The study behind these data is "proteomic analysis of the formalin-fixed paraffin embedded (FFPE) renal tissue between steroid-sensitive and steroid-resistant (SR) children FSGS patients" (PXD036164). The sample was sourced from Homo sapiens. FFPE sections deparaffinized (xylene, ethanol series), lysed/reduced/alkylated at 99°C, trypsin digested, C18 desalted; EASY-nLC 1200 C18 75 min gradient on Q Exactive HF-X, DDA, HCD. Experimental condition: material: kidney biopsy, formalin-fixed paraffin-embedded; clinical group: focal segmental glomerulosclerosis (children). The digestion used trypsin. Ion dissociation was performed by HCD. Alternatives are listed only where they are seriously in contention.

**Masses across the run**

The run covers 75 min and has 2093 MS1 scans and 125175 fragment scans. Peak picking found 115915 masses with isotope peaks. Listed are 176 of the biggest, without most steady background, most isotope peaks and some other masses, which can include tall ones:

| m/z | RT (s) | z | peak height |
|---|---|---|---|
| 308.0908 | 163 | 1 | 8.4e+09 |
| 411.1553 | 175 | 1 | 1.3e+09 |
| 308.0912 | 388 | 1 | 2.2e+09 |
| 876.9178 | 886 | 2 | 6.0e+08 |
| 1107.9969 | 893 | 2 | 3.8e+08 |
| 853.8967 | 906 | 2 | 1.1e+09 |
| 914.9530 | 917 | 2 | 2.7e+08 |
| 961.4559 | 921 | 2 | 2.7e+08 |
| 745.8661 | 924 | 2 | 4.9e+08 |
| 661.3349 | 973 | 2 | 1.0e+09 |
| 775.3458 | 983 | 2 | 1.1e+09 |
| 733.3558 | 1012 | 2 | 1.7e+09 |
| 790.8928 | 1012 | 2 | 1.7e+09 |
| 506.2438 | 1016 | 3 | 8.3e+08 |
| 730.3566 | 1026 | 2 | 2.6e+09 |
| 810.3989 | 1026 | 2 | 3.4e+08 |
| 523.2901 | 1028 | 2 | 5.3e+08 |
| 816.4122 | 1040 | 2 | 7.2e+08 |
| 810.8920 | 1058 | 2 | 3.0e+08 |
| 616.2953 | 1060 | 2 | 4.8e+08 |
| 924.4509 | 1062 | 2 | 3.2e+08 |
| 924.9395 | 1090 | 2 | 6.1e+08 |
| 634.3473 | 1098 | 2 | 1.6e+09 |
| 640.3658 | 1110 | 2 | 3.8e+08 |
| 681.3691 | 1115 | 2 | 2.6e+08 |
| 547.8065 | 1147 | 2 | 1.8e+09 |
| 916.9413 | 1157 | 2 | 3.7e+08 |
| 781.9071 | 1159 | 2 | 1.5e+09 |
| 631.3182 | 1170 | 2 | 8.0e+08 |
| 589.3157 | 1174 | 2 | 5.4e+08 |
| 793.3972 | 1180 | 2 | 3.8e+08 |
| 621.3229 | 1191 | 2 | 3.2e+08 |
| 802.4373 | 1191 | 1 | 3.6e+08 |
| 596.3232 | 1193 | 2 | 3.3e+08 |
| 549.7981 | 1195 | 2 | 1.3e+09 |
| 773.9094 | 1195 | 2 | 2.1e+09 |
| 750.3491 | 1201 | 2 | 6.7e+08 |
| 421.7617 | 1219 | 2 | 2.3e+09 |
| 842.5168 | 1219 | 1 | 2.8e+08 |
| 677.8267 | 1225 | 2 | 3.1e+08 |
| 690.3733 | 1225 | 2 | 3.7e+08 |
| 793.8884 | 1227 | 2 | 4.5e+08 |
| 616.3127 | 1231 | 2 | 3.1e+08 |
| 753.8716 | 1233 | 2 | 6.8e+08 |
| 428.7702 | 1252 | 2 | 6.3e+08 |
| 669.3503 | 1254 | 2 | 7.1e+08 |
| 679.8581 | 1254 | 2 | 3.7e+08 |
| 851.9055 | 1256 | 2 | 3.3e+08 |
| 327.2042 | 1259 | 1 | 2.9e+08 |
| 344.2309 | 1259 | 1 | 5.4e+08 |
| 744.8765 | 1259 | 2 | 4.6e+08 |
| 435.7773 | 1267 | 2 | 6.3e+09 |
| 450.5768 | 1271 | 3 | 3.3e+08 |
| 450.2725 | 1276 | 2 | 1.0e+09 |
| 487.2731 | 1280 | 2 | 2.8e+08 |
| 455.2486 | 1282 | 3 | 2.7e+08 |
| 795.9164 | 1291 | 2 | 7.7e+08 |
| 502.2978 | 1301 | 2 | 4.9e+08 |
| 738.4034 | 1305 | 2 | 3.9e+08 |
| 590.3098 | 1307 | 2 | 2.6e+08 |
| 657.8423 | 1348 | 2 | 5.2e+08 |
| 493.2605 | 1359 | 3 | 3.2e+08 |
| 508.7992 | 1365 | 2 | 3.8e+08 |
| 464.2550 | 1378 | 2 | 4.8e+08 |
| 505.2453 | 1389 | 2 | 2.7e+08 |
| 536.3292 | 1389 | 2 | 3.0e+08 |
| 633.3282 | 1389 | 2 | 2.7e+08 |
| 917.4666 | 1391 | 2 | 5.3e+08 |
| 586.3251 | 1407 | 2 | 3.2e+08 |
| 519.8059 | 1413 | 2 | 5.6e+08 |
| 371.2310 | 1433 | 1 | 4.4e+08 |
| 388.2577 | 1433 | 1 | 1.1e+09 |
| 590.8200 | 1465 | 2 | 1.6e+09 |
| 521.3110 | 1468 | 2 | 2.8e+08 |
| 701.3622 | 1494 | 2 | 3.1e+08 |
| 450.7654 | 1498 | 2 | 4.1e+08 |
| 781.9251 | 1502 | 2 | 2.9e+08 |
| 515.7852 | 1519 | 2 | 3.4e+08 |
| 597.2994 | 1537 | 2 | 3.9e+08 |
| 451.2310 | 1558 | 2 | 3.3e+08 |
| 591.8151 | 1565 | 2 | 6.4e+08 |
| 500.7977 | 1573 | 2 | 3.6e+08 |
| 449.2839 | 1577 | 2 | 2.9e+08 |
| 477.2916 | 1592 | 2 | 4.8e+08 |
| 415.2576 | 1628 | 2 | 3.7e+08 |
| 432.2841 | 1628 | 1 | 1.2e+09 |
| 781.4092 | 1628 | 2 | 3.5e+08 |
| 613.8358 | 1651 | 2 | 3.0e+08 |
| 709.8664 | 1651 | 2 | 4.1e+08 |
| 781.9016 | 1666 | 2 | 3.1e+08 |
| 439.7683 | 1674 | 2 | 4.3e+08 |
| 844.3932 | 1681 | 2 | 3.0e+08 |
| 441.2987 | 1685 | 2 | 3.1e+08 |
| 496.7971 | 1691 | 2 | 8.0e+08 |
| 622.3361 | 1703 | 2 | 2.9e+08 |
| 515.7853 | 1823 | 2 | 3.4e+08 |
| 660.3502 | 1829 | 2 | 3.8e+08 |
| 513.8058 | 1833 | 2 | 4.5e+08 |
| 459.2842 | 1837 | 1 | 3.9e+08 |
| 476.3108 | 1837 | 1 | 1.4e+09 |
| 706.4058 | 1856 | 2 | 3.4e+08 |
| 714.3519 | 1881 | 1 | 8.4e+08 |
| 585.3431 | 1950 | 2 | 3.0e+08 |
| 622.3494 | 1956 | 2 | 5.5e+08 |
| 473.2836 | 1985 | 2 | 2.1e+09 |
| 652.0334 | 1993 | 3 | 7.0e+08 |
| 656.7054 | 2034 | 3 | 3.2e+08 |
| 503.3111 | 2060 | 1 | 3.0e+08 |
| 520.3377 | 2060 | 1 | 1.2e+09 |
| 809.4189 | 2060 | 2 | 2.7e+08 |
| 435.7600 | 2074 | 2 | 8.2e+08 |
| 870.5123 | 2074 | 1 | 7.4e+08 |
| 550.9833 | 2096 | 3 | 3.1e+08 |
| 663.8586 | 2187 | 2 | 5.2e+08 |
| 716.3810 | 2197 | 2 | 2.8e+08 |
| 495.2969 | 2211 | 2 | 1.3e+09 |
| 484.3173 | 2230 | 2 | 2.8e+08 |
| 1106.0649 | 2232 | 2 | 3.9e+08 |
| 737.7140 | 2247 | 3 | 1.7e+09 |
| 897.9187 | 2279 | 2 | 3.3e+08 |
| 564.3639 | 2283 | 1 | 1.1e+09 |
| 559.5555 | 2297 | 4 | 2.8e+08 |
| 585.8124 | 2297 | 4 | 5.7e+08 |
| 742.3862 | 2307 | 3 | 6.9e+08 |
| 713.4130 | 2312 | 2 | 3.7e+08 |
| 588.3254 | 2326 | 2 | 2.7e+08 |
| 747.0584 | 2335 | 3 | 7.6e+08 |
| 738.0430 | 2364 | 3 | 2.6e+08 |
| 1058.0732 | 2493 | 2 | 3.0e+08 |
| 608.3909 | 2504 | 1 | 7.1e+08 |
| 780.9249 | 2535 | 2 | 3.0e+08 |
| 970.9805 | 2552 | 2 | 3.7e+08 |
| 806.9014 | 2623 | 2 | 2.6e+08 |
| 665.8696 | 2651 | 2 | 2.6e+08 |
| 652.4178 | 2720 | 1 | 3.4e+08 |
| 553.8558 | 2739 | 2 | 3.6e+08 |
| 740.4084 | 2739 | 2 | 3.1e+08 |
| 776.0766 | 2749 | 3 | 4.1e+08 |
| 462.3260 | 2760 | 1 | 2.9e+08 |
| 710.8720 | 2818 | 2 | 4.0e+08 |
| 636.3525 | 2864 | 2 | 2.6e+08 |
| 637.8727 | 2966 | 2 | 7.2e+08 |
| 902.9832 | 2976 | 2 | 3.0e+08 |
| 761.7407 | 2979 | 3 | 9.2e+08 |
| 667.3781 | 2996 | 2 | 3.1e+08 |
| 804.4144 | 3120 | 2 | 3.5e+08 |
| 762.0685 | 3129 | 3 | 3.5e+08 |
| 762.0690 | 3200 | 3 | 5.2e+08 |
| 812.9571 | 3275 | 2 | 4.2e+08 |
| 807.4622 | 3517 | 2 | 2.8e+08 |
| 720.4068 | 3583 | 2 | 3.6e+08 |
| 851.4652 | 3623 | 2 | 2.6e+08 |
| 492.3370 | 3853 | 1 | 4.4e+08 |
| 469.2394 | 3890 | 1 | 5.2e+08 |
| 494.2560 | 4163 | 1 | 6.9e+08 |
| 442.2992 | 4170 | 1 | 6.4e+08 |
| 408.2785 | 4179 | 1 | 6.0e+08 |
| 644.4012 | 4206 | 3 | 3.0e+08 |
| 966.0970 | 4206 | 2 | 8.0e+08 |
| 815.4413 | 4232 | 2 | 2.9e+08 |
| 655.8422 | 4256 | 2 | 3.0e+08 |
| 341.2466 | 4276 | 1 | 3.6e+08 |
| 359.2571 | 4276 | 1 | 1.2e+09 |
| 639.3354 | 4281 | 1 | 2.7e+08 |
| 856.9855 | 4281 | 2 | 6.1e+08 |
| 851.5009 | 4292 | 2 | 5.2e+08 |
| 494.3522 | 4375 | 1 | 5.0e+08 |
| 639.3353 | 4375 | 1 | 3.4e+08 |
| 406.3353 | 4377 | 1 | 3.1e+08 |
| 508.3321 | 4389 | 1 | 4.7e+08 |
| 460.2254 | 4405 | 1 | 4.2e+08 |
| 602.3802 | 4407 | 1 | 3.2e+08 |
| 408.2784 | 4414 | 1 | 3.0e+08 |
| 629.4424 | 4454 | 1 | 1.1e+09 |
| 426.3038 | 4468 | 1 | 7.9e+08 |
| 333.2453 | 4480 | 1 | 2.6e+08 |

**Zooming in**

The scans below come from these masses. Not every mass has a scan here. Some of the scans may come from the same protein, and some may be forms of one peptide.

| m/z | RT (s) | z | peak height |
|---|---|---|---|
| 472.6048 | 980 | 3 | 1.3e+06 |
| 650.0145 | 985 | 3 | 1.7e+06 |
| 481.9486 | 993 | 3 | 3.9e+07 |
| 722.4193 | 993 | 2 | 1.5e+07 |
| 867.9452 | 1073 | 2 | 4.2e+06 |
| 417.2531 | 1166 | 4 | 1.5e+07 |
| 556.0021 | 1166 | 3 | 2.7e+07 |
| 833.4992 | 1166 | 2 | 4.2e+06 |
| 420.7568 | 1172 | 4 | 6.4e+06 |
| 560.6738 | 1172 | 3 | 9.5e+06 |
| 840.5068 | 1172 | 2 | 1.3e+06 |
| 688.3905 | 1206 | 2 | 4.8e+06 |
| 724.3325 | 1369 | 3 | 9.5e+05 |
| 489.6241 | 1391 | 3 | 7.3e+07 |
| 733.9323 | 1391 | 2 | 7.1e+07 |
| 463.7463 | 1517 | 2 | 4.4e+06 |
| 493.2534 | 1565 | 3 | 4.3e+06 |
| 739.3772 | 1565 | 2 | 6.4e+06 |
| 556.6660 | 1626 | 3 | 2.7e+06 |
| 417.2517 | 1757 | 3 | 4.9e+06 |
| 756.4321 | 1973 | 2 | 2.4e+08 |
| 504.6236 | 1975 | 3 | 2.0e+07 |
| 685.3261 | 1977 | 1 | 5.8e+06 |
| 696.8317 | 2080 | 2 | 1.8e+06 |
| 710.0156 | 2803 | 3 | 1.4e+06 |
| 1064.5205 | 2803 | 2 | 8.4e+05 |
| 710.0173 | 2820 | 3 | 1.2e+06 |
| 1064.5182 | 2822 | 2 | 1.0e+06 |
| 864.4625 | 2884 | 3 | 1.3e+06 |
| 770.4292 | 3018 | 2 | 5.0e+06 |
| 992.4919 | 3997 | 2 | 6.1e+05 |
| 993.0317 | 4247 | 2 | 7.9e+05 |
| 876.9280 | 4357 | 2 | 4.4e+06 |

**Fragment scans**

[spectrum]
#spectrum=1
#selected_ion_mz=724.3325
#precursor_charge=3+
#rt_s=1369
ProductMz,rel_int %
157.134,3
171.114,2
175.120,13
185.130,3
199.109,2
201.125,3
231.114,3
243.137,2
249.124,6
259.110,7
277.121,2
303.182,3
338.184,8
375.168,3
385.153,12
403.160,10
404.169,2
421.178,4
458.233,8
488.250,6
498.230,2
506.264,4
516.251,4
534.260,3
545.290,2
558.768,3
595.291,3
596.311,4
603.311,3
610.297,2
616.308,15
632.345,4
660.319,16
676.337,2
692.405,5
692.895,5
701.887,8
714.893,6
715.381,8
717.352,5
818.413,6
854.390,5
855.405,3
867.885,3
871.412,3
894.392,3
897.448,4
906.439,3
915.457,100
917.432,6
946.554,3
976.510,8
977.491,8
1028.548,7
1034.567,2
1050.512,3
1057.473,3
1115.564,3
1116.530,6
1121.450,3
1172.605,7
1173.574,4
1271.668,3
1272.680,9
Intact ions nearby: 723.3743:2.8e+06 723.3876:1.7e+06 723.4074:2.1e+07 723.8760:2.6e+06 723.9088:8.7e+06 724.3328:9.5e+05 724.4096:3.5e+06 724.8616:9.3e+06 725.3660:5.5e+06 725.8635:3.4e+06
Peptide: GPVSGTEPEPVYSM(+15.99)EAADYR
Certainty: 90%
From: Src substrate cortactin (CTTN, Q14247)
Fragment assignments: [(175.120, "y1"), (338.184, "y2"), (595.291, "y5"), (854.390, "b9"), (894.392, "y8-64"), (1050.512, "b11"), (1057.473, "y19^2+"), (1121.450, "y9")]
Probable second peptide in the scan: EFGSLPTTPSEQR/2 at m/z 724.86, with b2 277.121, b5 534.260, y5 616.308, y6 717.352, y8 915.457, y10 1115.564

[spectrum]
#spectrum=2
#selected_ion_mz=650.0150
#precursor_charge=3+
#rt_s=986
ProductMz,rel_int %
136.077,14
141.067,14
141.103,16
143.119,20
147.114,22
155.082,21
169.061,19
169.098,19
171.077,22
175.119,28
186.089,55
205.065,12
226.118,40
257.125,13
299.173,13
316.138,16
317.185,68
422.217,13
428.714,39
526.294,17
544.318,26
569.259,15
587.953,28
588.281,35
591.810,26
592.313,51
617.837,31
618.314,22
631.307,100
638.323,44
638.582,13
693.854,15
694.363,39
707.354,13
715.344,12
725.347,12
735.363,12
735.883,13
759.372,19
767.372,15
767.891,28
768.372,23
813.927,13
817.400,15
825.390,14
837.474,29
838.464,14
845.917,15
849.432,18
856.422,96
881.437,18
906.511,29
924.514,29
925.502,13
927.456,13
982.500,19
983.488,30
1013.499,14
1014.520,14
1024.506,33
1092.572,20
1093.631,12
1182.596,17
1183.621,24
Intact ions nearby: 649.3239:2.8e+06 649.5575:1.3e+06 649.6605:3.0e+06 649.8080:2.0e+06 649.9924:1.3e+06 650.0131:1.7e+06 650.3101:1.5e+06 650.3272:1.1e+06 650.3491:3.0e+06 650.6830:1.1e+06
Peptide: AK(+14.02)TQTPPVSPAPQPTEER
Certainty: 85%
From: Src substrate cortactin (CTTN, Q14247)
Fragment assignments: [(175.119, "y1"), (428.714, "y7^2+"), (526.294, "b5-18"), (544.318, "b5"), (592.313, "int PAPQPT"), (631.307, "y5"), (693.854, "y13-18^2+"), (759.372, "y6"), (813.927, "b16-18^2+"), (817.400, "y15^2+"), (837.474, "b8"), (856.422, "y7"), (906.511, "b9-18"), (924.514, "b9"), (927.456, "y8"), (1024.506, "y9")]

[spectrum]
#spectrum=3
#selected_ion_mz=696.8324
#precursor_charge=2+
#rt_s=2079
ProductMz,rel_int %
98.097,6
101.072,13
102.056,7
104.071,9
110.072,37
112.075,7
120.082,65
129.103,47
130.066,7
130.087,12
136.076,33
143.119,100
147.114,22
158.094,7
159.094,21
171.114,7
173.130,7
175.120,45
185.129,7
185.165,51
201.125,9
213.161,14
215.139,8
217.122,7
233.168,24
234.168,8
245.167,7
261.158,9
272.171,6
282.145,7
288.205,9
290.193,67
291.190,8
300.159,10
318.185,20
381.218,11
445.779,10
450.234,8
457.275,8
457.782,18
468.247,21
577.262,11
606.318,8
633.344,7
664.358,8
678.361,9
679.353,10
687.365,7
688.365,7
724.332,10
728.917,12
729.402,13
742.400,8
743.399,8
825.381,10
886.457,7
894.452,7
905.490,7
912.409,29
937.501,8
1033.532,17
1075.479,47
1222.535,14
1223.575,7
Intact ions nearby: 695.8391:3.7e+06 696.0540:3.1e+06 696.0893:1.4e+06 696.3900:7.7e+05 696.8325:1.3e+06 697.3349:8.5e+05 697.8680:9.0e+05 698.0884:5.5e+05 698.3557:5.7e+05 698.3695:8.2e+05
Peptide: (+57.02)-LFYSTFATDDR
Certainty: 80%
From: Enoyl-CoA hydratase, mitochondrial (ECHS1, P30084), if the peptide is right
Fragment assignments: [(120.082, "imm F"), (136.076, "imm Y"), (143.119, "a1"), (158.094, "y1-17"), (171.114, "b1"), (175.120, "y1"), (318.185, "b2"), (577.262, "y5"), (724.332, "y6"), (825.381, "y7"), (912.409, "y8"), (1075.479, "y9"), (1222.535, "y10")]

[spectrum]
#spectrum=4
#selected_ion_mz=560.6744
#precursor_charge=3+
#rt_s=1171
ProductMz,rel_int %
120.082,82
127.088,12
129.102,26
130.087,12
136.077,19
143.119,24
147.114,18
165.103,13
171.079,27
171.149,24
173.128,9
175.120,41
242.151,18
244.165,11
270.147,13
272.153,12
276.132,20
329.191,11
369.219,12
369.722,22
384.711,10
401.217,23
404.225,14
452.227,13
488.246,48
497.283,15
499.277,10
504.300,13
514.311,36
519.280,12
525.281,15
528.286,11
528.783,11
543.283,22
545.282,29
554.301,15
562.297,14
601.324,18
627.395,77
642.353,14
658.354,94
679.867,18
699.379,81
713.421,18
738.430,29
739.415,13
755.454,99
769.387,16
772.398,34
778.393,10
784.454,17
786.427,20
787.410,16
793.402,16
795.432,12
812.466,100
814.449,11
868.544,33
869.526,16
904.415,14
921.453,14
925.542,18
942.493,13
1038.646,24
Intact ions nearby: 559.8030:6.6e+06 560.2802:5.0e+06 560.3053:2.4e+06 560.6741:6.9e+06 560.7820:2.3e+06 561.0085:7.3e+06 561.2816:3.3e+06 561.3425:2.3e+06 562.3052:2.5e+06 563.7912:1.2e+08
Peptide: GK(+28.03)NNTVGLIQLNRPK
Certainty: 85%
From: Enoyl-CoA hydratase, mitochondrial (ECHS1, P30084)
Fragment assignments: [(129.102, "y1-18"), (130.087, "y1-17"), (147.114, "y1"), (242.151, "int IQ"), (244.165, "y2"), (272.153, "b5^2+"), (369.722, "y6-17^2+"), (497.283, "y4-17"), (514.311, "y4"), (525.281, "b5-18"), (543.283, "b5"), (627.395, "y5"), (642.353, "b6"), (699.379, "b7"), (738.430, "y6-17"), (755.454, "y6"), (795.432, "b8-17"), (812.466, "b8"), (868.544, "y7"), (925.542, "b9"), (1038.646, "y9")]

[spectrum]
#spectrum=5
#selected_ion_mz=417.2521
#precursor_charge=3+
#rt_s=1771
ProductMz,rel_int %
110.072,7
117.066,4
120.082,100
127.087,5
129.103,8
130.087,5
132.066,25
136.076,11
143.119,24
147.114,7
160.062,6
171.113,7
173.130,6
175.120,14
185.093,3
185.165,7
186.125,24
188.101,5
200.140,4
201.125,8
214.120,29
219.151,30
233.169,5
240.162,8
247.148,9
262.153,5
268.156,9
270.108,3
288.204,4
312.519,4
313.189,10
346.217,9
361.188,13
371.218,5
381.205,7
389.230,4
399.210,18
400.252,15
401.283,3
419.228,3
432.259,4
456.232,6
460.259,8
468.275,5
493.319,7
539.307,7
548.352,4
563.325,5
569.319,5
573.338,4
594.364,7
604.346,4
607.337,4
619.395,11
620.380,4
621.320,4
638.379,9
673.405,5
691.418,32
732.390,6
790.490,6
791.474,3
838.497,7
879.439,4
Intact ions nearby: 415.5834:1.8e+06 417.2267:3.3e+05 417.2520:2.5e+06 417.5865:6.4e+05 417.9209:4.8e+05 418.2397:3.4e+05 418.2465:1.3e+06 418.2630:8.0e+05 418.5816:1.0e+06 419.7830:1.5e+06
Peptide: FVNVVPTFGK(+14.02)K
Certainty: 85%
From: Ubiquitin-like FUBI-ribosomal protein eS30 fusion protein (FAU, P62861)
Fragment assignments: [(120.082, "imm F"), (129.103, "y1-18"), (130.087, "y1-17"), (147.114, "y1"), (219.151, "a2"), (247.148, "b2"), (313.189, "int VNV"), (346.217, "y6^2+"), (361.188, "b3"), (460.259, "b4"), (493.319, "y4"), (594.364, "y5"), (638.379, "b6-18"), (673.405, "y6-18"), (691.418, "y6"), (790.490, "y7")]

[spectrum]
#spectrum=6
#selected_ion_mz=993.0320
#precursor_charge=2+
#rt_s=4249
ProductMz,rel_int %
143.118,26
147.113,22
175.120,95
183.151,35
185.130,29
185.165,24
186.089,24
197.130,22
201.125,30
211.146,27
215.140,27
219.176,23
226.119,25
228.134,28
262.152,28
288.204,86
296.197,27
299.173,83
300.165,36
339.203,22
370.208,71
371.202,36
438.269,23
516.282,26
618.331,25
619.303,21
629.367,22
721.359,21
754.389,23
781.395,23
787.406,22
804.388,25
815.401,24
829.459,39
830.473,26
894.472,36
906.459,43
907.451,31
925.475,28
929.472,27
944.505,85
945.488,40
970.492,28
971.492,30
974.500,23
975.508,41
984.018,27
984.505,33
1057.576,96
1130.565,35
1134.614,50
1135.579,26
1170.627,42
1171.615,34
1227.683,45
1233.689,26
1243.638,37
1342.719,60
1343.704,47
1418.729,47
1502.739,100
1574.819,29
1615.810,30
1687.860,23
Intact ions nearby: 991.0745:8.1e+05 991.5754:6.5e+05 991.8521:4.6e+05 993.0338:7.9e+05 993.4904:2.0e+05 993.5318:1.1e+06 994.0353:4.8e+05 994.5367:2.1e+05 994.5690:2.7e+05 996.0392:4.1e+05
Peptide: unassigned

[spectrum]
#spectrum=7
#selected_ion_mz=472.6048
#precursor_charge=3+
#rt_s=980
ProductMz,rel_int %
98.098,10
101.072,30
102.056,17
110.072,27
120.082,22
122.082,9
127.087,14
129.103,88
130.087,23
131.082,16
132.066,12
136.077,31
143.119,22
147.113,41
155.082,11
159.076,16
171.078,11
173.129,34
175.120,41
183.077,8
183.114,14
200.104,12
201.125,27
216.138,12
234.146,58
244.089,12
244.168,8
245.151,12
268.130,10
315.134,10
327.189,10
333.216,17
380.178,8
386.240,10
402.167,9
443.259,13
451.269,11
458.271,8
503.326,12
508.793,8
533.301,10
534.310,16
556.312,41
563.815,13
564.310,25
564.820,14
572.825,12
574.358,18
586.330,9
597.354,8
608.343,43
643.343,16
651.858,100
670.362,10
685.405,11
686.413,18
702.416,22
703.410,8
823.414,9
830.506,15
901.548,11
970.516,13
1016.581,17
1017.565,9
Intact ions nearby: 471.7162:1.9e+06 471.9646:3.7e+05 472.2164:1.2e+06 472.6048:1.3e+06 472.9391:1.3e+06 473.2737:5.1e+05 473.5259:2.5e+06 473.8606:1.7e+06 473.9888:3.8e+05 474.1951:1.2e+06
Peptide: ISAQDAKQAGLVSK
Certainty: 99%
From: Enoyl-CoA hydratase, mitochondrial (ECHS1, P30084)
Fragment assignments: [(101.072, "imm Q"), (129.103, "y1-18"), (130.087, "y1-17"), (131.082, "int SA-28"), (147.113, "y1"), (159.076, "int SA"), (173.129, "a2"), (183.114, "b2-18"), (200.104, "int AQ"), (201.125, "b2"), (216.138, "y2-18"), (234.146, "y2"), (244.168, "a3"), (315.134, "int AQD"), (333.216, "y3"), (402.167, "int SAQD"), (503.326, "y5"), (508.793, "y10^2+"), (533.301, "b11-18^2+"), (563.815, "y11-18^2+"), (564.310, "y11-17^2+"), (572.825, "y11^2+"), (574.358, "y6"), (608.343, "y12^2+"), (643.343, "y13-17^2+"), (651.858, "y13^2+"), (702.416, "y7"), (830.506, "y8"), (901.548, "y9"), (970.516, "b10"), (1016.581, "y10")]

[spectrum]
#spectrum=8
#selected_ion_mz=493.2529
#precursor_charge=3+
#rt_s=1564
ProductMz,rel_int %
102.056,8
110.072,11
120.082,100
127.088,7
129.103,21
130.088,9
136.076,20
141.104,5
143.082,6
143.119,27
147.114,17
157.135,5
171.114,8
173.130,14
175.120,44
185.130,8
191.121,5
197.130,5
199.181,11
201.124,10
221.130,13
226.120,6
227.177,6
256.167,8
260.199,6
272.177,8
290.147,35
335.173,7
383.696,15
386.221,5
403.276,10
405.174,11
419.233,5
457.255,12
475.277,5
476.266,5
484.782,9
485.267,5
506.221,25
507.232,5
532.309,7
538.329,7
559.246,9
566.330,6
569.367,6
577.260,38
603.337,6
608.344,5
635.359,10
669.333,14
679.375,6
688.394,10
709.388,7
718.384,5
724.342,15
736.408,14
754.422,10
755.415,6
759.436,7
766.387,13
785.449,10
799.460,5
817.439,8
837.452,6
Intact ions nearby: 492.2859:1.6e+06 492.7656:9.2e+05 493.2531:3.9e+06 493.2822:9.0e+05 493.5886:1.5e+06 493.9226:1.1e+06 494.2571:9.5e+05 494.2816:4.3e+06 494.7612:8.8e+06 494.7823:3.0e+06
Peptide: K(+14.02)LFYSTFATDDR
Certainty: 85%
From: Enoyl-CoA hydratase, mitochondrial (ECHS1, P30084)
Fragment assignments: [(120.082, "imm F"), (136.076, "imm Y"), (175.120, "y1"), (290.147, "y2"), (403.276, "b3"), (405.174, "y3"), (506.221, "y4"), (559.246, "y5-18"), (566.330, "b4"), (577.260, "y5"), (635.359, "b5-18"), (736.408, "b6-18"), (754.422, "b6")]

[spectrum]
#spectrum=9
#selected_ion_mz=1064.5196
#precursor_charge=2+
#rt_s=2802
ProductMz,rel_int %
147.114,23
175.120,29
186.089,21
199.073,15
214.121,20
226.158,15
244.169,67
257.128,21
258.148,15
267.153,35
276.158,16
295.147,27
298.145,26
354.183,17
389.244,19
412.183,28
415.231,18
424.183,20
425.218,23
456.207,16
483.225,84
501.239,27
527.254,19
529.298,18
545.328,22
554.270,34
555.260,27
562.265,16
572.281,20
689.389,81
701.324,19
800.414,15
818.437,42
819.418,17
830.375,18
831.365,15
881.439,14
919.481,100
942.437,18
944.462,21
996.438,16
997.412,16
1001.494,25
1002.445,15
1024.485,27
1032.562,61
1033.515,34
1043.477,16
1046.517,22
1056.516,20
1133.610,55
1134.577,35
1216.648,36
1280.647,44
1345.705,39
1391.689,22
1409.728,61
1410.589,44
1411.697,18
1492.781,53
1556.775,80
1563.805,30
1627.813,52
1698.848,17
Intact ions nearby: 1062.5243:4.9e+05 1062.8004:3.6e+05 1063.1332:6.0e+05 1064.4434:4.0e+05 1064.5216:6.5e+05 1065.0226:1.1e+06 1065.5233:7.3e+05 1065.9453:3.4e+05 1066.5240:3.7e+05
Peptide: ESVNAAFEM(+15.99)TLTEGSK(+27.99)LEK
Certainty: 90%
From: Enoyl-CoA hydratase, mitochondrial (ECHS1, P30084)
Fragment assignments: [(147.114, "y1"), (186.089, "int NA"), (199.073, "b2-18"), (214.121, "int VN"), (257.128, "int NAA"), (258.148, "y2-18"), (276.158, "y2"), (298.145, "b3-18"), (389.244, "y3"), (412.183, "b4-18"), (483.225, "b5-18"), (501.239, "b5"), (545.328, "y4"), (554.270, "b6-18"), (572.281, "b6"), (689.389, "y6"), (701.324, "b7-18"), (800.414, "y7-18"), (818.437, "y7"), (830.375, "b8-18"), (831.365, "b8-17"), (919.481, "y8"), (1032.562, "y9"), (1133.610, "y10"), (1216.648, "y11-64"), (1280.647, "y11"), (1345.705, "y12-64"), (1391.689, "y12-18"), (1556.775, "y13"), (1563.805, "y14-64"), (1627.813, "y14"), (1698.848, "y15")]

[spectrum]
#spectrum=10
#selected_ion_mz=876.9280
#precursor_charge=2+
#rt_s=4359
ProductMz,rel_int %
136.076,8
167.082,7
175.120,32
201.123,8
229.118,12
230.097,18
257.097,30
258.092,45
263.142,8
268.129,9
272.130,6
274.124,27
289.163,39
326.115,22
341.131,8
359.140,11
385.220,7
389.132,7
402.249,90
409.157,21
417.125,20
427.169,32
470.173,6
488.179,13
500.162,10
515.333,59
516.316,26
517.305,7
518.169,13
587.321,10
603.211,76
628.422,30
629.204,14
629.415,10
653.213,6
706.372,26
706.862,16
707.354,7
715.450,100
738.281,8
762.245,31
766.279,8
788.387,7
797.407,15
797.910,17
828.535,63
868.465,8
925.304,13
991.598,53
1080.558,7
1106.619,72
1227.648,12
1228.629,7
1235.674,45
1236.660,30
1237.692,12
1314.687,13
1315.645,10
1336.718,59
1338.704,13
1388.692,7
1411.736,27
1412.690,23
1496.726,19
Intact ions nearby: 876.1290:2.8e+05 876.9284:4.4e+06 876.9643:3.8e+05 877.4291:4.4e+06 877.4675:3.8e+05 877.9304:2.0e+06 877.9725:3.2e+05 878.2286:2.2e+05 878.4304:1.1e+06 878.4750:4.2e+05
Peptide: (+27.99)-MPC(+57.02)TEDYLSLILNR
Certainty: 90%
From: Albumin (ALB, P02769, Bos taurus), a common contaminant
Fragment assignments: [(136.076, "imm Y"), (175.120, "y1"), (201.123, "int LS"), (230.097, "int PC(+57.02)-28"), (257.097, "b2"), (258.092, "int PC(+57.02)"), (289.163, "y2"), (341.131, "int PC(+57.02)T-18"), (359.140, "int PC(+57.02)T"), (385.220, "y3-17"), (389.132, "a3"), (402.249, "y3"), (417.125, "b3"), (500.162, "b4-18"), (515.333, "y4"), (518.169, "b4"), (603.211, "int PC(+57.02)TED"), (628.422, "y5"), (629.204, "b5-18"), (715.450, "y6"), (762.245, "b6"), (766.279, "int PC(+57.02)TEDY"), (788.387, "y13-18^2+"), (797.407, "y13^2+"), (797.910, "y13^2+ M+1"), (828.535, "y7"), (925.304, "b7"), (991.598, "y8"), (1106.619, "y9"), (1235.674, "y10"), (1336.718, "y11")]

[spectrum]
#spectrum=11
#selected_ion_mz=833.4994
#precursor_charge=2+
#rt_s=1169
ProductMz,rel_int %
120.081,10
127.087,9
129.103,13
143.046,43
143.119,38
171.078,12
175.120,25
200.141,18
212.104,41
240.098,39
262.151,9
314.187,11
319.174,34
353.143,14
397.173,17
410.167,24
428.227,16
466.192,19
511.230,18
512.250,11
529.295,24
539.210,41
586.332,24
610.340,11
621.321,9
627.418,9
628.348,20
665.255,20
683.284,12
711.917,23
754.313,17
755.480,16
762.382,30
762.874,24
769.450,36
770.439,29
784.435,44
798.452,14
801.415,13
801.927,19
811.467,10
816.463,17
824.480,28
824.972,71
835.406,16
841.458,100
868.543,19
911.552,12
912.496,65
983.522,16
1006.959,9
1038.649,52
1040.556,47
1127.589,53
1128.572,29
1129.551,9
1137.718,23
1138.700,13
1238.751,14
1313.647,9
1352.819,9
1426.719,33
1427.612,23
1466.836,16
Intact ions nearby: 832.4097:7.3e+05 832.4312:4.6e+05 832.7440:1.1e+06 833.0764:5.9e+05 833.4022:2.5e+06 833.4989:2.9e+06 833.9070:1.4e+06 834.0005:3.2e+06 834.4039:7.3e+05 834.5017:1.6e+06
Compared with scan 4, this peptide measures about 14.02 Da lighter. Shared peaks include that scan's y7 and y9. Shifted by that mass: scan 4's b6 to 628.348, b8 to 798.452.
Peptide: GK(+14.02)NNTVGLIQLNRPK
Certainty: 90%
From: Enoyl-CoA hydratase, mitochondrial (ECHS1, P30084)
Fragment assignments: [(129.103, "y1-18"), (200.141, "b2"), (314.187, "b3"), (428.227, "b4"), (512.250, "b5-17"), (610.340, "b6-18"), (628.348, "b6"), (711.917, "b13^2+"), (798.452, "b8"), (868.543, "y7"), (1038.649, "y9"), (1137.718, "y10"), (1352.819, "y12")]

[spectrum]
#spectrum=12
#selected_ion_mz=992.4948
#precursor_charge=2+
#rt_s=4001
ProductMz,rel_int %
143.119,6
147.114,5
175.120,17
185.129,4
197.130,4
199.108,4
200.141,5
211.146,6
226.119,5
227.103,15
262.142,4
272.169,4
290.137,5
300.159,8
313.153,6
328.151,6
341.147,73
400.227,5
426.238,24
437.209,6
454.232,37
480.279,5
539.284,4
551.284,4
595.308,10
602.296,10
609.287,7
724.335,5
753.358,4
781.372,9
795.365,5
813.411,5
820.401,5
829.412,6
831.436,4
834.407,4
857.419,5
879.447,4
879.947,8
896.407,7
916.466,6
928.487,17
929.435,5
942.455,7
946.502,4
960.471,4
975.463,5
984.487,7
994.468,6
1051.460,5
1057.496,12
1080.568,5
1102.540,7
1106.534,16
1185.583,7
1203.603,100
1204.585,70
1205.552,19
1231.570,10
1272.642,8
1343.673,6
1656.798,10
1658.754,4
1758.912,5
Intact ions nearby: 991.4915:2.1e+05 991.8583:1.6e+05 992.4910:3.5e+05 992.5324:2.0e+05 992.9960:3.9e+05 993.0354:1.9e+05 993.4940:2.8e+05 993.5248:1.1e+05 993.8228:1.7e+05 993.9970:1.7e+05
Peptide: (+27.99)-DAIPENLPPLTADFAEDK
Certainty: 85%
From: Albumin (ALB, P02769, Bos taurus), a common contaminant
Fragment assignments: [(147.114, "y1"), (262.142, "y2"), (300.159, "a3"), (328.151, "b3"), (341.147, "int PEN"), (454.232, "int IPEN"), (480.279, "int PPLTA"), (551.284, "int PENLP"), (595.308, "int PPLTAD"), (602.296, "y11^2+"), (609.287, "y5"), (781.372, "b7"), (795.365, "y7"), (820.401, "y15-17^2+"), (896.407, "y8"), (975.463, "b9"), (1106.534, "y10"), (1185.583, "y11-18"), (1203.603, "y11"), (1656.798, "y15")]

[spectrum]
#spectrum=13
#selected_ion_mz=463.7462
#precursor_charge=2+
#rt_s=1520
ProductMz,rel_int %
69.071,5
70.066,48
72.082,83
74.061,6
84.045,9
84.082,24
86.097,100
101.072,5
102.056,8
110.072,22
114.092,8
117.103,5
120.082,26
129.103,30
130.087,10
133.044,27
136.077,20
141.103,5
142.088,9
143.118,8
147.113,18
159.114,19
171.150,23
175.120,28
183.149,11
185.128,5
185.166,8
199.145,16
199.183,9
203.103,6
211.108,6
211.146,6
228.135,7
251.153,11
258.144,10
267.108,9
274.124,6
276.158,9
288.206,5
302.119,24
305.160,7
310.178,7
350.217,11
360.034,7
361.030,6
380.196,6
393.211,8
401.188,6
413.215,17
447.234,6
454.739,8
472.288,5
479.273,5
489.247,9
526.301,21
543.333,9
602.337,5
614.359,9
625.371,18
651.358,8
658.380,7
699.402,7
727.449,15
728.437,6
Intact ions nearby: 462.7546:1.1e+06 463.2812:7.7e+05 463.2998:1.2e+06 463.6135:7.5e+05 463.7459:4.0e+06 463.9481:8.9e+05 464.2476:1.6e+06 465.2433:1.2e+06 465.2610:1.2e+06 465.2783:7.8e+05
Peptide: (+27.99)-LC(+57.02)VLHEK
Certainty: 90%
From: Albumin (ALB, P02769, Bos taurus), a common contaminant
Fragment assignments: [(72.082, "imm V"), (84.045, "imm E-18"), (84.082, "imm K-17"), (86.097, "imm L/I"), (102.056, "imm E"), (110.072, "imm H"), (114.092, "a1"), (129.103, "y1-18"), (130.087, "y1-17"), (133.044, "imm C(cam)"), (142.088, "b1"), (147.113, "y1"), (251.153, "int LH"), (258.144, "y2-18"), (267.108, "int HE"), (274.124, "a2"), (276.158, "y2"), (302.119, "b2"), (380.196, "int LHE"), (401.188, "b3"), (413.215, "y3"), (454.739, "p-18^2+"), (526.301, "y4"), (625.371, "y5")]

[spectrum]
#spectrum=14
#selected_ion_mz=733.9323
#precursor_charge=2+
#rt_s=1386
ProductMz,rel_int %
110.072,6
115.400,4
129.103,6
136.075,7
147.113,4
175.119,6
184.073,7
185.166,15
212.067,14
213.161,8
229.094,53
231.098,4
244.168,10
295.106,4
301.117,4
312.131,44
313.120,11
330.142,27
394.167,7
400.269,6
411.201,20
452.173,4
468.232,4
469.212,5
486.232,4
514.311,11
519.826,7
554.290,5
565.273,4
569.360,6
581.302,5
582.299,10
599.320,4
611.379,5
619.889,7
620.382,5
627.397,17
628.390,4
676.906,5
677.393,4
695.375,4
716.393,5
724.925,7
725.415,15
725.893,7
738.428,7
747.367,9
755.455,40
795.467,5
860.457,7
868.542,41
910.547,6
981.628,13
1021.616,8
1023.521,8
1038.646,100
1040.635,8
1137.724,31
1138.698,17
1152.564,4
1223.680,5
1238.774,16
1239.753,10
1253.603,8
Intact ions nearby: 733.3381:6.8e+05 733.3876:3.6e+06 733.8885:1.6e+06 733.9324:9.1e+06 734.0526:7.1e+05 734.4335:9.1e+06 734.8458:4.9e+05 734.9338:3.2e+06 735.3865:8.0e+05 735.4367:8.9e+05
Relative to scan 11, this peptide measures about 199.13 Da lighter. The peaks in common include scan 11's y7, y9 and y10. Moved by the same mass: that scan's b4 to 229.094 (b2 here), b8 to 599.320 (b6 here).
Peptide: NNTVGLIQLNRPK
Certainty: 99%
From: Enoyl-CoA hydratase, mitochondrial (ECHS1, P30084)
Fragment assignments: [(129.103, "y1-18"), (147.113, "y1"), (212.067, "b2-17"), (229.094, "b2"), (244.168, "y2"), (312.131, "b3-18"), (313.120, "b3-17"), (330.142, "b3"), (400.269, "y3"), (411.201, "b4-18"), (469.212, "b5-17"), (486.232, "b5"), (514.311, "y4"), (519.826, "y9^2+"), (569.360, "y10^2+"), (581.302, "b6-18"), (599.320, "b6"), (611.379, "y11-17^2+"), (619.889, "y11^2+"), (627.397, "y5"), (676.906, "y12^2+"), (695.375, "b7-17"), (724.925, "p-18^2+"), (725.415, "p-17^2+"), (738.428, "y6-17"), (755.455, "y6"), (868.542, "y7"), (981.628, "y8"), (1021.616, "y9-17"), (1038.646, "y9"), (1137.724, "y10"), (1223.680, "b11"), (1238.774, "y11")]
Probable second peptide in the scan: VITEYLNAQESAK/2 at m/z 733.39, with b2 213.161, y7 747.367, y9 1023.521, y10 1152.564, y11 1253.603

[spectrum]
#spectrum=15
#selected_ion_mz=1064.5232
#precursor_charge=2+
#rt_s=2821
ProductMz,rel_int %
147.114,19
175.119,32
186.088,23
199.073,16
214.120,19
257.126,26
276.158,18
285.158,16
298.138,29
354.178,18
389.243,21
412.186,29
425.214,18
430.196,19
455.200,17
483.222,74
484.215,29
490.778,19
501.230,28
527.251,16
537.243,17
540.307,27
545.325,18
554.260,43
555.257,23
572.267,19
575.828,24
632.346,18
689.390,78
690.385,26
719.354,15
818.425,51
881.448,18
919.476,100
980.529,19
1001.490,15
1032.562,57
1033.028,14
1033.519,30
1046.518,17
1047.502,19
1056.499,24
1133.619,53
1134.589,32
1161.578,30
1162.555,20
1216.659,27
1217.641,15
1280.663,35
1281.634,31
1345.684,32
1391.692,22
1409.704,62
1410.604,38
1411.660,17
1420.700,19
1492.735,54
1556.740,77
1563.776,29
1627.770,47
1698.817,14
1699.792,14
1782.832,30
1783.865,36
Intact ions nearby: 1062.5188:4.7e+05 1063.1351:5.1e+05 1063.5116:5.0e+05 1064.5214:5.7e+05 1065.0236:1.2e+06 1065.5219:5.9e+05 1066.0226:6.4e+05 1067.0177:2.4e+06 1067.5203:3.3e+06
Same precursor as scan 9 and at about the same time. Recurring here: scan 9's y4, y6, y7, y8, y9, y10, y11 and y15.
Peptide: ESVNAAFEM(+15.99)TLTEGSK(+27.99)LEK
Certainty: 90%
From: Enoyl-CoA hydratase, mitochondrial (ECHS1, P30084)
Fragment assignments: [(147.114, "y1"), (186.088, "int NA"), (199.073, "b2-18"), (214.120, "int VN"), (257.126, "int NAA"), (276.158, "y2"), (285.158, "int VNA"), (298.138, "b3-18"), (389.243, "y3"), (412.186, "b4-18"), (430.196, "b4"), (483.222, "b5-18"), (501.230, "b5"), (545.325, "y4"), (554.260, "b6-18"), (572.267, "b6"), (689.390, "y6"), (818.425, "y7"), (919.476, "y8"), (1032.562, "y9"), (1133.619, "y10"), (1280.663, "y11"), (1345.684, "y12-64"), (1391.692, "y12-18"), (1409.704, "y12"), (1556.740, "y13"), (1627.770, "y14"), (1698.817, "y15")]

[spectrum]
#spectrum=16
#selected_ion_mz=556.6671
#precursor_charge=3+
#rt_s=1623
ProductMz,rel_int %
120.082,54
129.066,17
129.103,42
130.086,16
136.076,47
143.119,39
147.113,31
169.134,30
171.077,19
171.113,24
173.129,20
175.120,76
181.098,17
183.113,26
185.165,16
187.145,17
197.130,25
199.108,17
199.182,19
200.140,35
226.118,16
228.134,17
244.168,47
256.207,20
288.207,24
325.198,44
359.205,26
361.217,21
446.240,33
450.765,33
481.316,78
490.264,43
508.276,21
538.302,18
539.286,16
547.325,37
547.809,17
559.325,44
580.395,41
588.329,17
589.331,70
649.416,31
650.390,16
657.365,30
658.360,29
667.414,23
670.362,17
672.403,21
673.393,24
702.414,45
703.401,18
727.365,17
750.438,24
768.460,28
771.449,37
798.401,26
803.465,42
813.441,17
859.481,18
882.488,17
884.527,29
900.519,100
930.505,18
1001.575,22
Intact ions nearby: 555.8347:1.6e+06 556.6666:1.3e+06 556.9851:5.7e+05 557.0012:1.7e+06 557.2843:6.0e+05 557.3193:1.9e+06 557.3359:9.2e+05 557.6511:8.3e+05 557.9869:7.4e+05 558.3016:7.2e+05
Peptide: K(+28.03)VPQVSTPTLVEVSR
Certainty: 45%
From: Albumin (ALB, P02769, Bos taurus), a common contaminant, if the peptide is right
Fragment assignments: [(175.120, "y1"), (256.207, "b2"), (361.217, "y3"), (450.765, "y8^2+"), (481.316, "b4"), (490.264, "y4"), (589.331, "y5"), (649.416, "b6-18"), (650.390, "b6-17"), (658.360, "y12^2+"), (667.414, "b6"), (702.414, "y6"), (750.438, "b7-18"), (768.460, "b7"), (803.465, "y7"), (900.519, "y8"), (1001.575, "y9")]

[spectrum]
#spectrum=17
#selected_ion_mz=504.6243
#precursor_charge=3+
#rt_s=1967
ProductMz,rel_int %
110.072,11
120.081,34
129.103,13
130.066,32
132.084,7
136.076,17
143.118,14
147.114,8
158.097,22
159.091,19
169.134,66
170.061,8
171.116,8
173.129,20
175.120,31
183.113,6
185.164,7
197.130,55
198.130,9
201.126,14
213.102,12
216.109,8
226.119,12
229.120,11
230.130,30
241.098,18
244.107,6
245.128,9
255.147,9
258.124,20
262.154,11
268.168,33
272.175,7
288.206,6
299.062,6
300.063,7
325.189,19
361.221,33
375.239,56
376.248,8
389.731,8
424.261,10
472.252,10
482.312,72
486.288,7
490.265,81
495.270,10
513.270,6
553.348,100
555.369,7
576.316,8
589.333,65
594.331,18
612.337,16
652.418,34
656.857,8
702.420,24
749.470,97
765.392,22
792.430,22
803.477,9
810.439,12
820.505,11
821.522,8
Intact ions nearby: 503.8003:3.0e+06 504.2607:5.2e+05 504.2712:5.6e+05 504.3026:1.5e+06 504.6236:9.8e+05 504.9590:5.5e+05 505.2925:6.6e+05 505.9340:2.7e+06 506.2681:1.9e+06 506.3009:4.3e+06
Peptide: VPQVSTPTLVEVSR
Certainty: 99%
From: Albumin (ALB, P02769, Bos taurus), a common contaminant
Fragment assignments: [(169.134, "a2"), (175.120, "y1"), (197.130, "b2"), (198.130, "b2 M+1"), (245.128, "y2-17"), (262.154, "y2"), (325.189, "b3"), (361.221, "y3"), (424.261, "b4"), (472.252, "y4-18"), (490.265, "y4"), (513.270, "int PQVST"), (589.333, "y5"), (612.337, "b6"), (702.420, "y6"), (792.430, "b8-18"), (810.439, "b8")]
Probable second peptide in the scan: WAPVAPLPR/2 at m/z 503.80, with b2 258.124, y2 272.175, y4 482.312, y5 553.348, y6 652.418, y7 749.470, y8 820.505

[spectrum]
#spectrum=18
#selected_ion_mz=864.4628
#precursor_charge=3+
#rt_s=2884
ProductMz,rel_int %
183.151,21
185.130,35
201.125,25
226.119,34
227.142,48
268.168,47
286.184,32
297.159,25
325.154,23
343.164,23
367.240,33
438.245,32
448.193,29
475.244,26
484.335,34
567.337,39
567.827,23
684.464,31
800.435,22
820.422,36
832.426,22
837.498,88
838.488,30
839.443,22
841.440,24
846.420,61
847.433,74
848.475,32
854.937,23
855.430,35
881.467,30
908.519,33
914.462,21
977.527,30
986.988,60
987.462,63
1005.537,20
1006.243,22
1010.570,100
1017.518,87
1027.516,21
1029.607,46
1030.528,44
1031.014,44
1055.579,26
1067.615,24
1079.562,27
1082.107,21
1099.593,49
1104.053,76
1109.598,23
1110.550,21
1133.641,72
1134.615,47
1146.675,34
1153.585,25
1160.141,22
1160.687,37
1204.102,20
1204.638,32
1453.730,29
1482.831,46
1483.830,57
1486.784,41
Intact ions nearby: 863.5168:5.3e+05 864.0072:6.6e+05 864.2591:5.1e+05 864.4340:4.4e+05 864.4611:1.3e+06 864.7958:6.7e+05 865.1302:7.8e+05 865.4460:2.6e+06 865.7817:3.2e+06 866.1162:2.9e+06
Peptide: AITVFSPDGHLFQVEYAQEAVK(+14.02)K
Certainty: 20%
Not ruled out: AITVFSPDGHLFQVEYAQE(+14.02)AVKK - 5%; AITVFSPDGHLFQVE(+14.02)YAQEAVKK - 5%
From: Proteasome subunit alpha type-7 (PSMA7, O14818) (or a close relative), if the peptide is right
Fragment assignments (best match): [(185.130, "b2"), (268.168, "b3-18"), (367.240, "b4-18"), (986.988, "y17^2+"), (1030.528, "y18^2+"), (1079.562, "y9"), (1104.053, "y19^2+"), (1153.585, "y20^2+"), (1204.102, "y21^2+"), (1453.730, "y12")]

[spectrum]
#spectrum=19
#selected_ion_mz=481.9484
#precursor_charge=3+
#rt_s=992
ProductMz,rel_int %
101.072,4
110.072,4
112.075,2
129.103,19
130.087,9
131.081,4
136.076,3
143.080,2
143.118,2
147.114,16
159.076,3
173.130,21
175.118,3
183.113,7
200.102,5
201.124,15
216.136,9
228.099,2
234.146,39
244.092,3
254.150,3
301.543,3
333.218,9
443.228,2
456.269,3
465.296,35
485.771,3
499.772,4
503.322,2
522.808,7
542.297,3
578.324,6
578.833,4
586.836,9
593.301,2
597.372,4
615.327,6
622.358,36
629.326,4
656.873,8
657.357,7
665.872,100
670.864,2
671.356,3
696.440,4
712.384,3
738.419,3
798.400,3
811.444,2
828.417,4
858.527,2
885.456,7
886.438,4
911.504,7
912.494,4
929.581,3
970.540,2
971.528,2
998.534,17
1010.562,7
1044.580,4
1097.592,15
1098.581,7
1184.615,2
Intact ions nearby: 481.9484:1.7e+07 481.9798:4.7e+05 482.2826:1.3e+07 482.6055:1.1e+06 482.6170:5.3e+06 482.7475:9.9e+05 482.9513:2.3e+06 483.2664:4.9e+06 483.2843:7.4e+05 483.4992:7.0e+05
Relative to scan 7, the neutral mass is about 28.03 Da heavier. The peaks in common include scan 7's b2, y1, y2, y3 and y5. Shifted by that mass, divided by the ion's charge: that scan's b10 to 998.534, y9 to 929.581, y10^2+ to 522.808, y11^2+ to 586.836, y12^2+ to 622.358.
Peptide: ISAQDAK(+28.03)QAGLVSK
Certainty: 85%
From: Enoyl-CoA hydratase, mitochondrial (ECHS1, P30084)
Fragment assignments: [(101.072, "imm Q"), (129.103, "y1-18"), (130.087, "y1-17"), (131.081, "int SA-28"), (147.114, "y1"), (159.076, "int SA"), (173.130, "a2"), (183.113, "b2-18"), (200.102, "int AQ"), (201.124, "b2"), (216.136, "y2-18"), (234.146, "y2"), (244.092, "int QD"), (254.150, "b3-18"), (333.218, "y3"), (465.296, "y9^2+"), (499.772, "b10^2+"), (503.322, "y5"), (522.808, "y10^2+"), (578.324, "y11-17^2+"), (586.836, "y11^2+"), (622.358, "y12^2+"), (656.873, "y13-18^2+"), (657.357, "y13-17^2+"), (665.872, "y13^2+"), (929.581, "y9"), (970.540, "a10"), (998.534, "b10")]

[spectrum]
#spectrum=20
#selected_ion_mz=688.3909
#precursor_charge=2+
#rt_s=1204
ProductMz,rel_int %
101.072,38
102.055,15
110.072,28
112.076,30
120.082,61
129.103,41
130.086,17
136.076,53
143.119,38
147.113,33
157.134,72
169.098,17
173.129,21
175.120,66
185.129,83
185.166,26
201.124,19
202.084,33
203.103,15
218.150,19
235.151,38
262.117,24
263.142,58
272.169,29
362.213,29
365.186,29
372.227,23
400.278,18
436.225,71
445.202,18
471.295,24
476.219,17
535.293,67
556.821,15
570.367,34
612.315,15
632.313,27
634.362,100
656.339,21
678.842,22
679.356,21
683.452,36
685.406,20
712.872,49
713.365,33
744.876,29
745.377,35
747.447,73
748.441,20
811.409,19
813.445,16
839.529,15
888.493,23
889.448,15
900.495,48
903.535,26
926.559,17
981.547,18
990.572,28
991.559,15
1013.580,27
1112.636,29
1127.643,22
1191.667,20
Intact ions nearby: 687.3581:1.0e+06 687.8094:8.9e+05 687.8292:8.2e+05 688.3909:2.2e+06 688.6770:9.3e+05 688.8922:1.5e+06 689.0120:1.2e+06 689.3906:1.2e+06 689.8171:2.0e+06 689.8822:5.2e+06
Peptide: IASNSK(+27.99)IVVAM(+15.99)AK
Certainty: 90%
From: Enoyl-CoA hydratase, mitochondrial (ECHS1, P30084)
Fragment assignments: [(129.103, "y1-18"), (130.086, "y1-17"), (147.113, "y1"), (157.134, "a2"), (185.129, "b2"), (201.124, "y2-17"), (218.150, "y2"), (365.186, "y3"), (372.227, "y4-64"), (436.225, "y4"), (471.295, "y5-64"), (535.293, "y5"), (570.367, "y6-64"), (634.362, "y6"), (683.452, "y7-64"), (747.447, "y7"), (903.535, "y8"), (990.572, "y9"), (1127.643, "y11-64")]

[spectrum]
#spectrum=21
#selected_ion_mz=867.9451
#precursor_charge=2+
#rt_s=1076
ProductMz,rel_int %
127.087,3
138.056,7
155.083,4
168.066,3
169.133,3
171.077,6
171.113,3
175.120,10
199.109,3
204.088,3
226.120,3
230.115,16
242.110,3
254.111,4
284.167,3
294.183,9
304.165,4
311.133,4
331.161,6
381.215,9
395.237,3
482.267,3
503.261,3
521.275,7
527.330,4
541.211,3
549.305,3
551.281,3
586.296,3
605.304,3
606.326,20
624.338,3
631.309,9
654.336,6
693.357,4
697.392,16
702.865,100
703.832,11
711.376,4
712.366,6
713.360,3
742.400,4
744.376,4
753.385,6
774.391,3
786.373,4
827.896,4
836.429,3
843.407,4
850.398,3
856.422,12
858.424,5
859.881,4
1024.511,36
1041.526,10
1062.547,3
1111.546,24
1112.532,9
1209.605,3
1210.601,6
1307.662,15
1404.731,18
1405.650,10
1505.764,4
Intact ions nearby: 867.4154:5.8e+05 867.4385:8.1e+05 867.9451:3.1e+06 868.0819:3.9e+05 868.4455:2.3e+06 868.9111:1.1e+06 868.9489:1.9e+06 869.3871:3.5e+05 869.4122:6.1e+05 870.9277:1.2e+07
Against scan 2, the neutral mass is about 213.15 Da lighter. Recurring here: scan 2's y1, y5, y7 and y9. Shifted by that mass: scan 2's b5 to 331.161 (b3 here), b8 to 624.338 (b6 here), b9 to 711.376 (b7 here).
Peptide: TQTPPVSPAPQPTEER
Certainty: 99%
From: Src substrate cortactin (CTTN, Q14247)
Fragment assignments: [(171.113, "int TP-28"), (175.120, "y1"), (199.109, "int TP"), (226.120, "int PQ"), (230.115, "b2"), (294.183, "int PPV"), (304.165, "y2"), (331.161, "b3"), (381.215, "int PPVS"), (549.305, "int PPVSPA"), (606.326, "b6-18"), (624.338, "b6"), (631.309, "y5"), (654.336, "y12^2+"), (693.357, "b7-18"), (702.865, "y13^2+"), (711.376, "b7"), (744.376, "y14-18^2+"), (753.385, "y14^2+"), (856.422, "y7"), (1024.511, "y9"), (1111.546, "y10"), (1210.601, "y11"), (1307.662, "y12"), (1404.731, "y13"), (1505.764, "y14")]

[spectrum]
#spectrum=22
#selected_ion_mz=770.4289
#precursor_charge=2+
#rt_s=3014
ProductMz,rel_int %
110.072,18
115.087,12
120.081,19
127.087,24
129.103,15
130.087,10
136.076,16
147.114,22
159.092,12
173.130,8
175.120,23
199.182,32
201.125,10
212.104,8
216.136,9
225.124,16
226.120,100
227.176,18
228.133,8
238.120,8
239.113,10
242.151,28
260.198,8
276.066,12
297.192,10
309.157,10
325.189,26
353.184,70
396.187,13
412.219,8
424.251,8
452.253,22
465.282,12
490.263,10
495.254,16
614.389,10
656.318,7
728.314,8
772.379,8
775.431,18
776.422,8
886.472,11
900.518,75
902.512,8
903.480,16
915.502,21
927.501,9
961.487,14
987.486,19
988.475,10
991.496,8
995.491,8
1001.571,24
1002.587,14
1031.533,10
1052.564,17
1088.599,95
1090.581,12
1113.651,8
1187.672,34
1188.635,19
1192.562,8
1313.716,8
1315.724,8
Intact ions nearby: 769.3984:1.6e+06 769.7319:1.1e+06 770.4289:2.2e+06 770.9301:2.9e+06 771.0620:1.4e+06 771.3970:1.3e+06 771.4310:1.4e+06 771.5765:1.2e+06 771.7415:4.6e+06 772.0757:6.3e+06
Relative to scan 17, the neutral mass is about 27.99 Da heavier. Recurring here: that scan's y1 and y4. Shifted by that mass: that scan's b2 to 225.124, b3 to 353.184, b4 to 452.253.
Peptide: (+27.99)-VPQVSTPTLVEVSR
Certainty: 85%
From: Albumin (ALB, P02769, Bos taurus), a common contaminant
Fragment assignments: [(175.120, "y1"), (225.124, "b2"), (325.189, "a3"), (353.184, "b3"), (412.219, "int PQVS"), (452.253, "b4"), (490.263, "y4"), (900.518, "y8"), (1001.571, "y9"), (1088.599, "y10"), (1187.672, "y11"), (1315.724, "y12")]

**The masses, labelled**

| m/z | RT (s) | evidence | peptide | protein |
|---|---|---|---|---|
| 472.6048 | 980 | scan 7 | ISAQDAKQAGLVSK | ECHS1 |
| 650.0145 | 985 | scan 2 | AK(+14.02)TQTPPVSPAPQPTEER | CTTN |
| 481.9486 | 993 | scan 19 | ISAQDAK(+28.03)QAGLVSK | ECHS1 |
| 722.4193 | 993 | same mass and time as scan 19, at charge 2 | ISAQDAK(+28.03)QAGLVSK | ECHS1 |
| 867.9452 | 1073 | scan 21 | TQTPPVSPAPQPTEER | CTTN |
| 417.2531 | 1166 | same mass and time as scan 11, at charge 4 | GK(+14.02)NNTVGLIQLNRPK | ECHS1 |
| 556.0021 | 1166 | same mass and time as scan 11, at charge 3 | GK(+14.02)NNTVGLIQLNRPK | ECHS1 |
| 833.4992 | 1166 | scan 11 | GK(+14.02)NNTVGLIQLNRPK | ECHS1 |
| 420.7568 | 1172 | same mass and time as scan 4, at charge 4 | GK(+28.03)NNTVGLIQLNRPK | ECHS1 |
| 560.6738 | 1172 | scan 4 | GK(+28.03)NNTVGLIQLNRPK | ECHS1 |
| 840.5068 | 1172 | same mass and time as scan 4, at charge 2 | GK(+28.03)NNTVGLIQLNRPK | ECHS1 |
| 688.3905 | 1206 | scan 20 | IASNSK(+27.99)IVVAM(+15.99)AK | ECHS1 |
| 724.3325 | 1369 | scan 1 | GPVSGTEPEPVYSM(+15.99)EAADYR | CTTN |
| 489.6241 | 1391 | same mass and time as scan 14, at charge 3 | NNTVGLIQLNRPK | ECHS1 |
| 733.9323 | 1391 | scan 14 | NNTVGLIQLNRPK | ECHS1 |
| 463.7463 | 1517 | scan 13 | (+27.99)-LC(+57.02)VLHEK | ALB of Bos taurus, a contaminant |
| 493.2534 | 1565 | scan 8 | K(+14.02)LFYSTFATDDR | ECHS1 |
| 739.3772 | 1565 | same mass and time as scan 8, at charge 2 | K(+14.02)LFYSTFATDDR | ECHS1 |
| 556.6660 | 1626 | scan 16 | K(+28.03)VPQVSTPTLVEVSR (only a guess) | ALB of Bos taurus, a contaminant, if the peptide is right |
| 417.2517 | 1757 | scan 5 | FVNVVPTFGK(+14.02)K | FAU |
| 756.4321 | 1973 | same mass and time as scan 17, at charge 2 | VPQVSTPTLVEVSR | ALB of Bos taurus, a contaminant |
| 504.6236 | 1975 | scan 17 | VPQVSTPTLVEVSR | ALB of Bos taurus, a contaminant |
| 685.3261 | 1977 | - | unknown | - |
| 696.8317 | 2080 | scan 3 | (+57.02)-LFYSTFATDDR (uncertain) | ECHS1, if the peptide is right |
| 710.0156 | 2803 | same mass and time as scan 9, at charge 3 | ESVNAAFEM(+15.99)TLTEGSK(+27.99)LEK | ECHS1 |
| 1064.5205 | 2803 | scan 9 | ESVNAAFEM(+15.99)TLTEGSK(+27.99)LEK | ECHS1 |
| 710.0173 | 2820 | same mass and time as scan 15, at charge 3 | ESVNAAFEM(+15.99)TLTEGSK(+27.99)LEK | ECHS1 |
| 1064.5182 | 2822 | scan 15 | ESVNAAFEM(+15.99)TLTEGSK(+27.99)LEK | ECHS1 |
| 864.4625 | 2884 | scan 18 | AITVFSPDGHLFQVEYAQEAVK(+14.02)K (only a guess) | PSMA7 (or a close relative), if the peptide is right |
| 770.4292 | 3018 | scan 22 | (+27.99)-VPQVSTPTLVEVSR | ALB of Bos taurus, a contaminant |
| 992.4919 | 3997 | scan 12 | (+27.99)-DAIPENLPPLTADFAEDK | ALB of Bos taurus, a contaminant |
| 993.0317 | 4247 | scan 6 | unknown | - |
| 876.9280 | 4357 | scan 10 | (+27.99)-MPC(+57.02)TEDYLSLILNR | ALB of Bos taurus, a contaminant |

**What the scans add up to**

- Scans 1, 2 and 21: 3 peptides of Src substrate cortactin (CTTN, Q14247). These scans cover residues 397-414 and 435-454 of its 550 residues.
- Scans 4, 7, 8, 9, 11, 14, 15, 19 and 20: 6 peptides of Enoyl-CoA hydratase, mitochondrial (ECHS1, P30084). These scans cover residues 42-56, 198-211 and 229-272 of its 290 residues. Scan 3 may belong here too.
- Scans 10, 12, 13, 17 and 22: 4 peptides of Albumin (ALB, P02769, Bos taurus), a common contaminant. These scans cover residues 319-336, 438-451 and 469-489 of its 607 residues. Scan 16 may belong here too.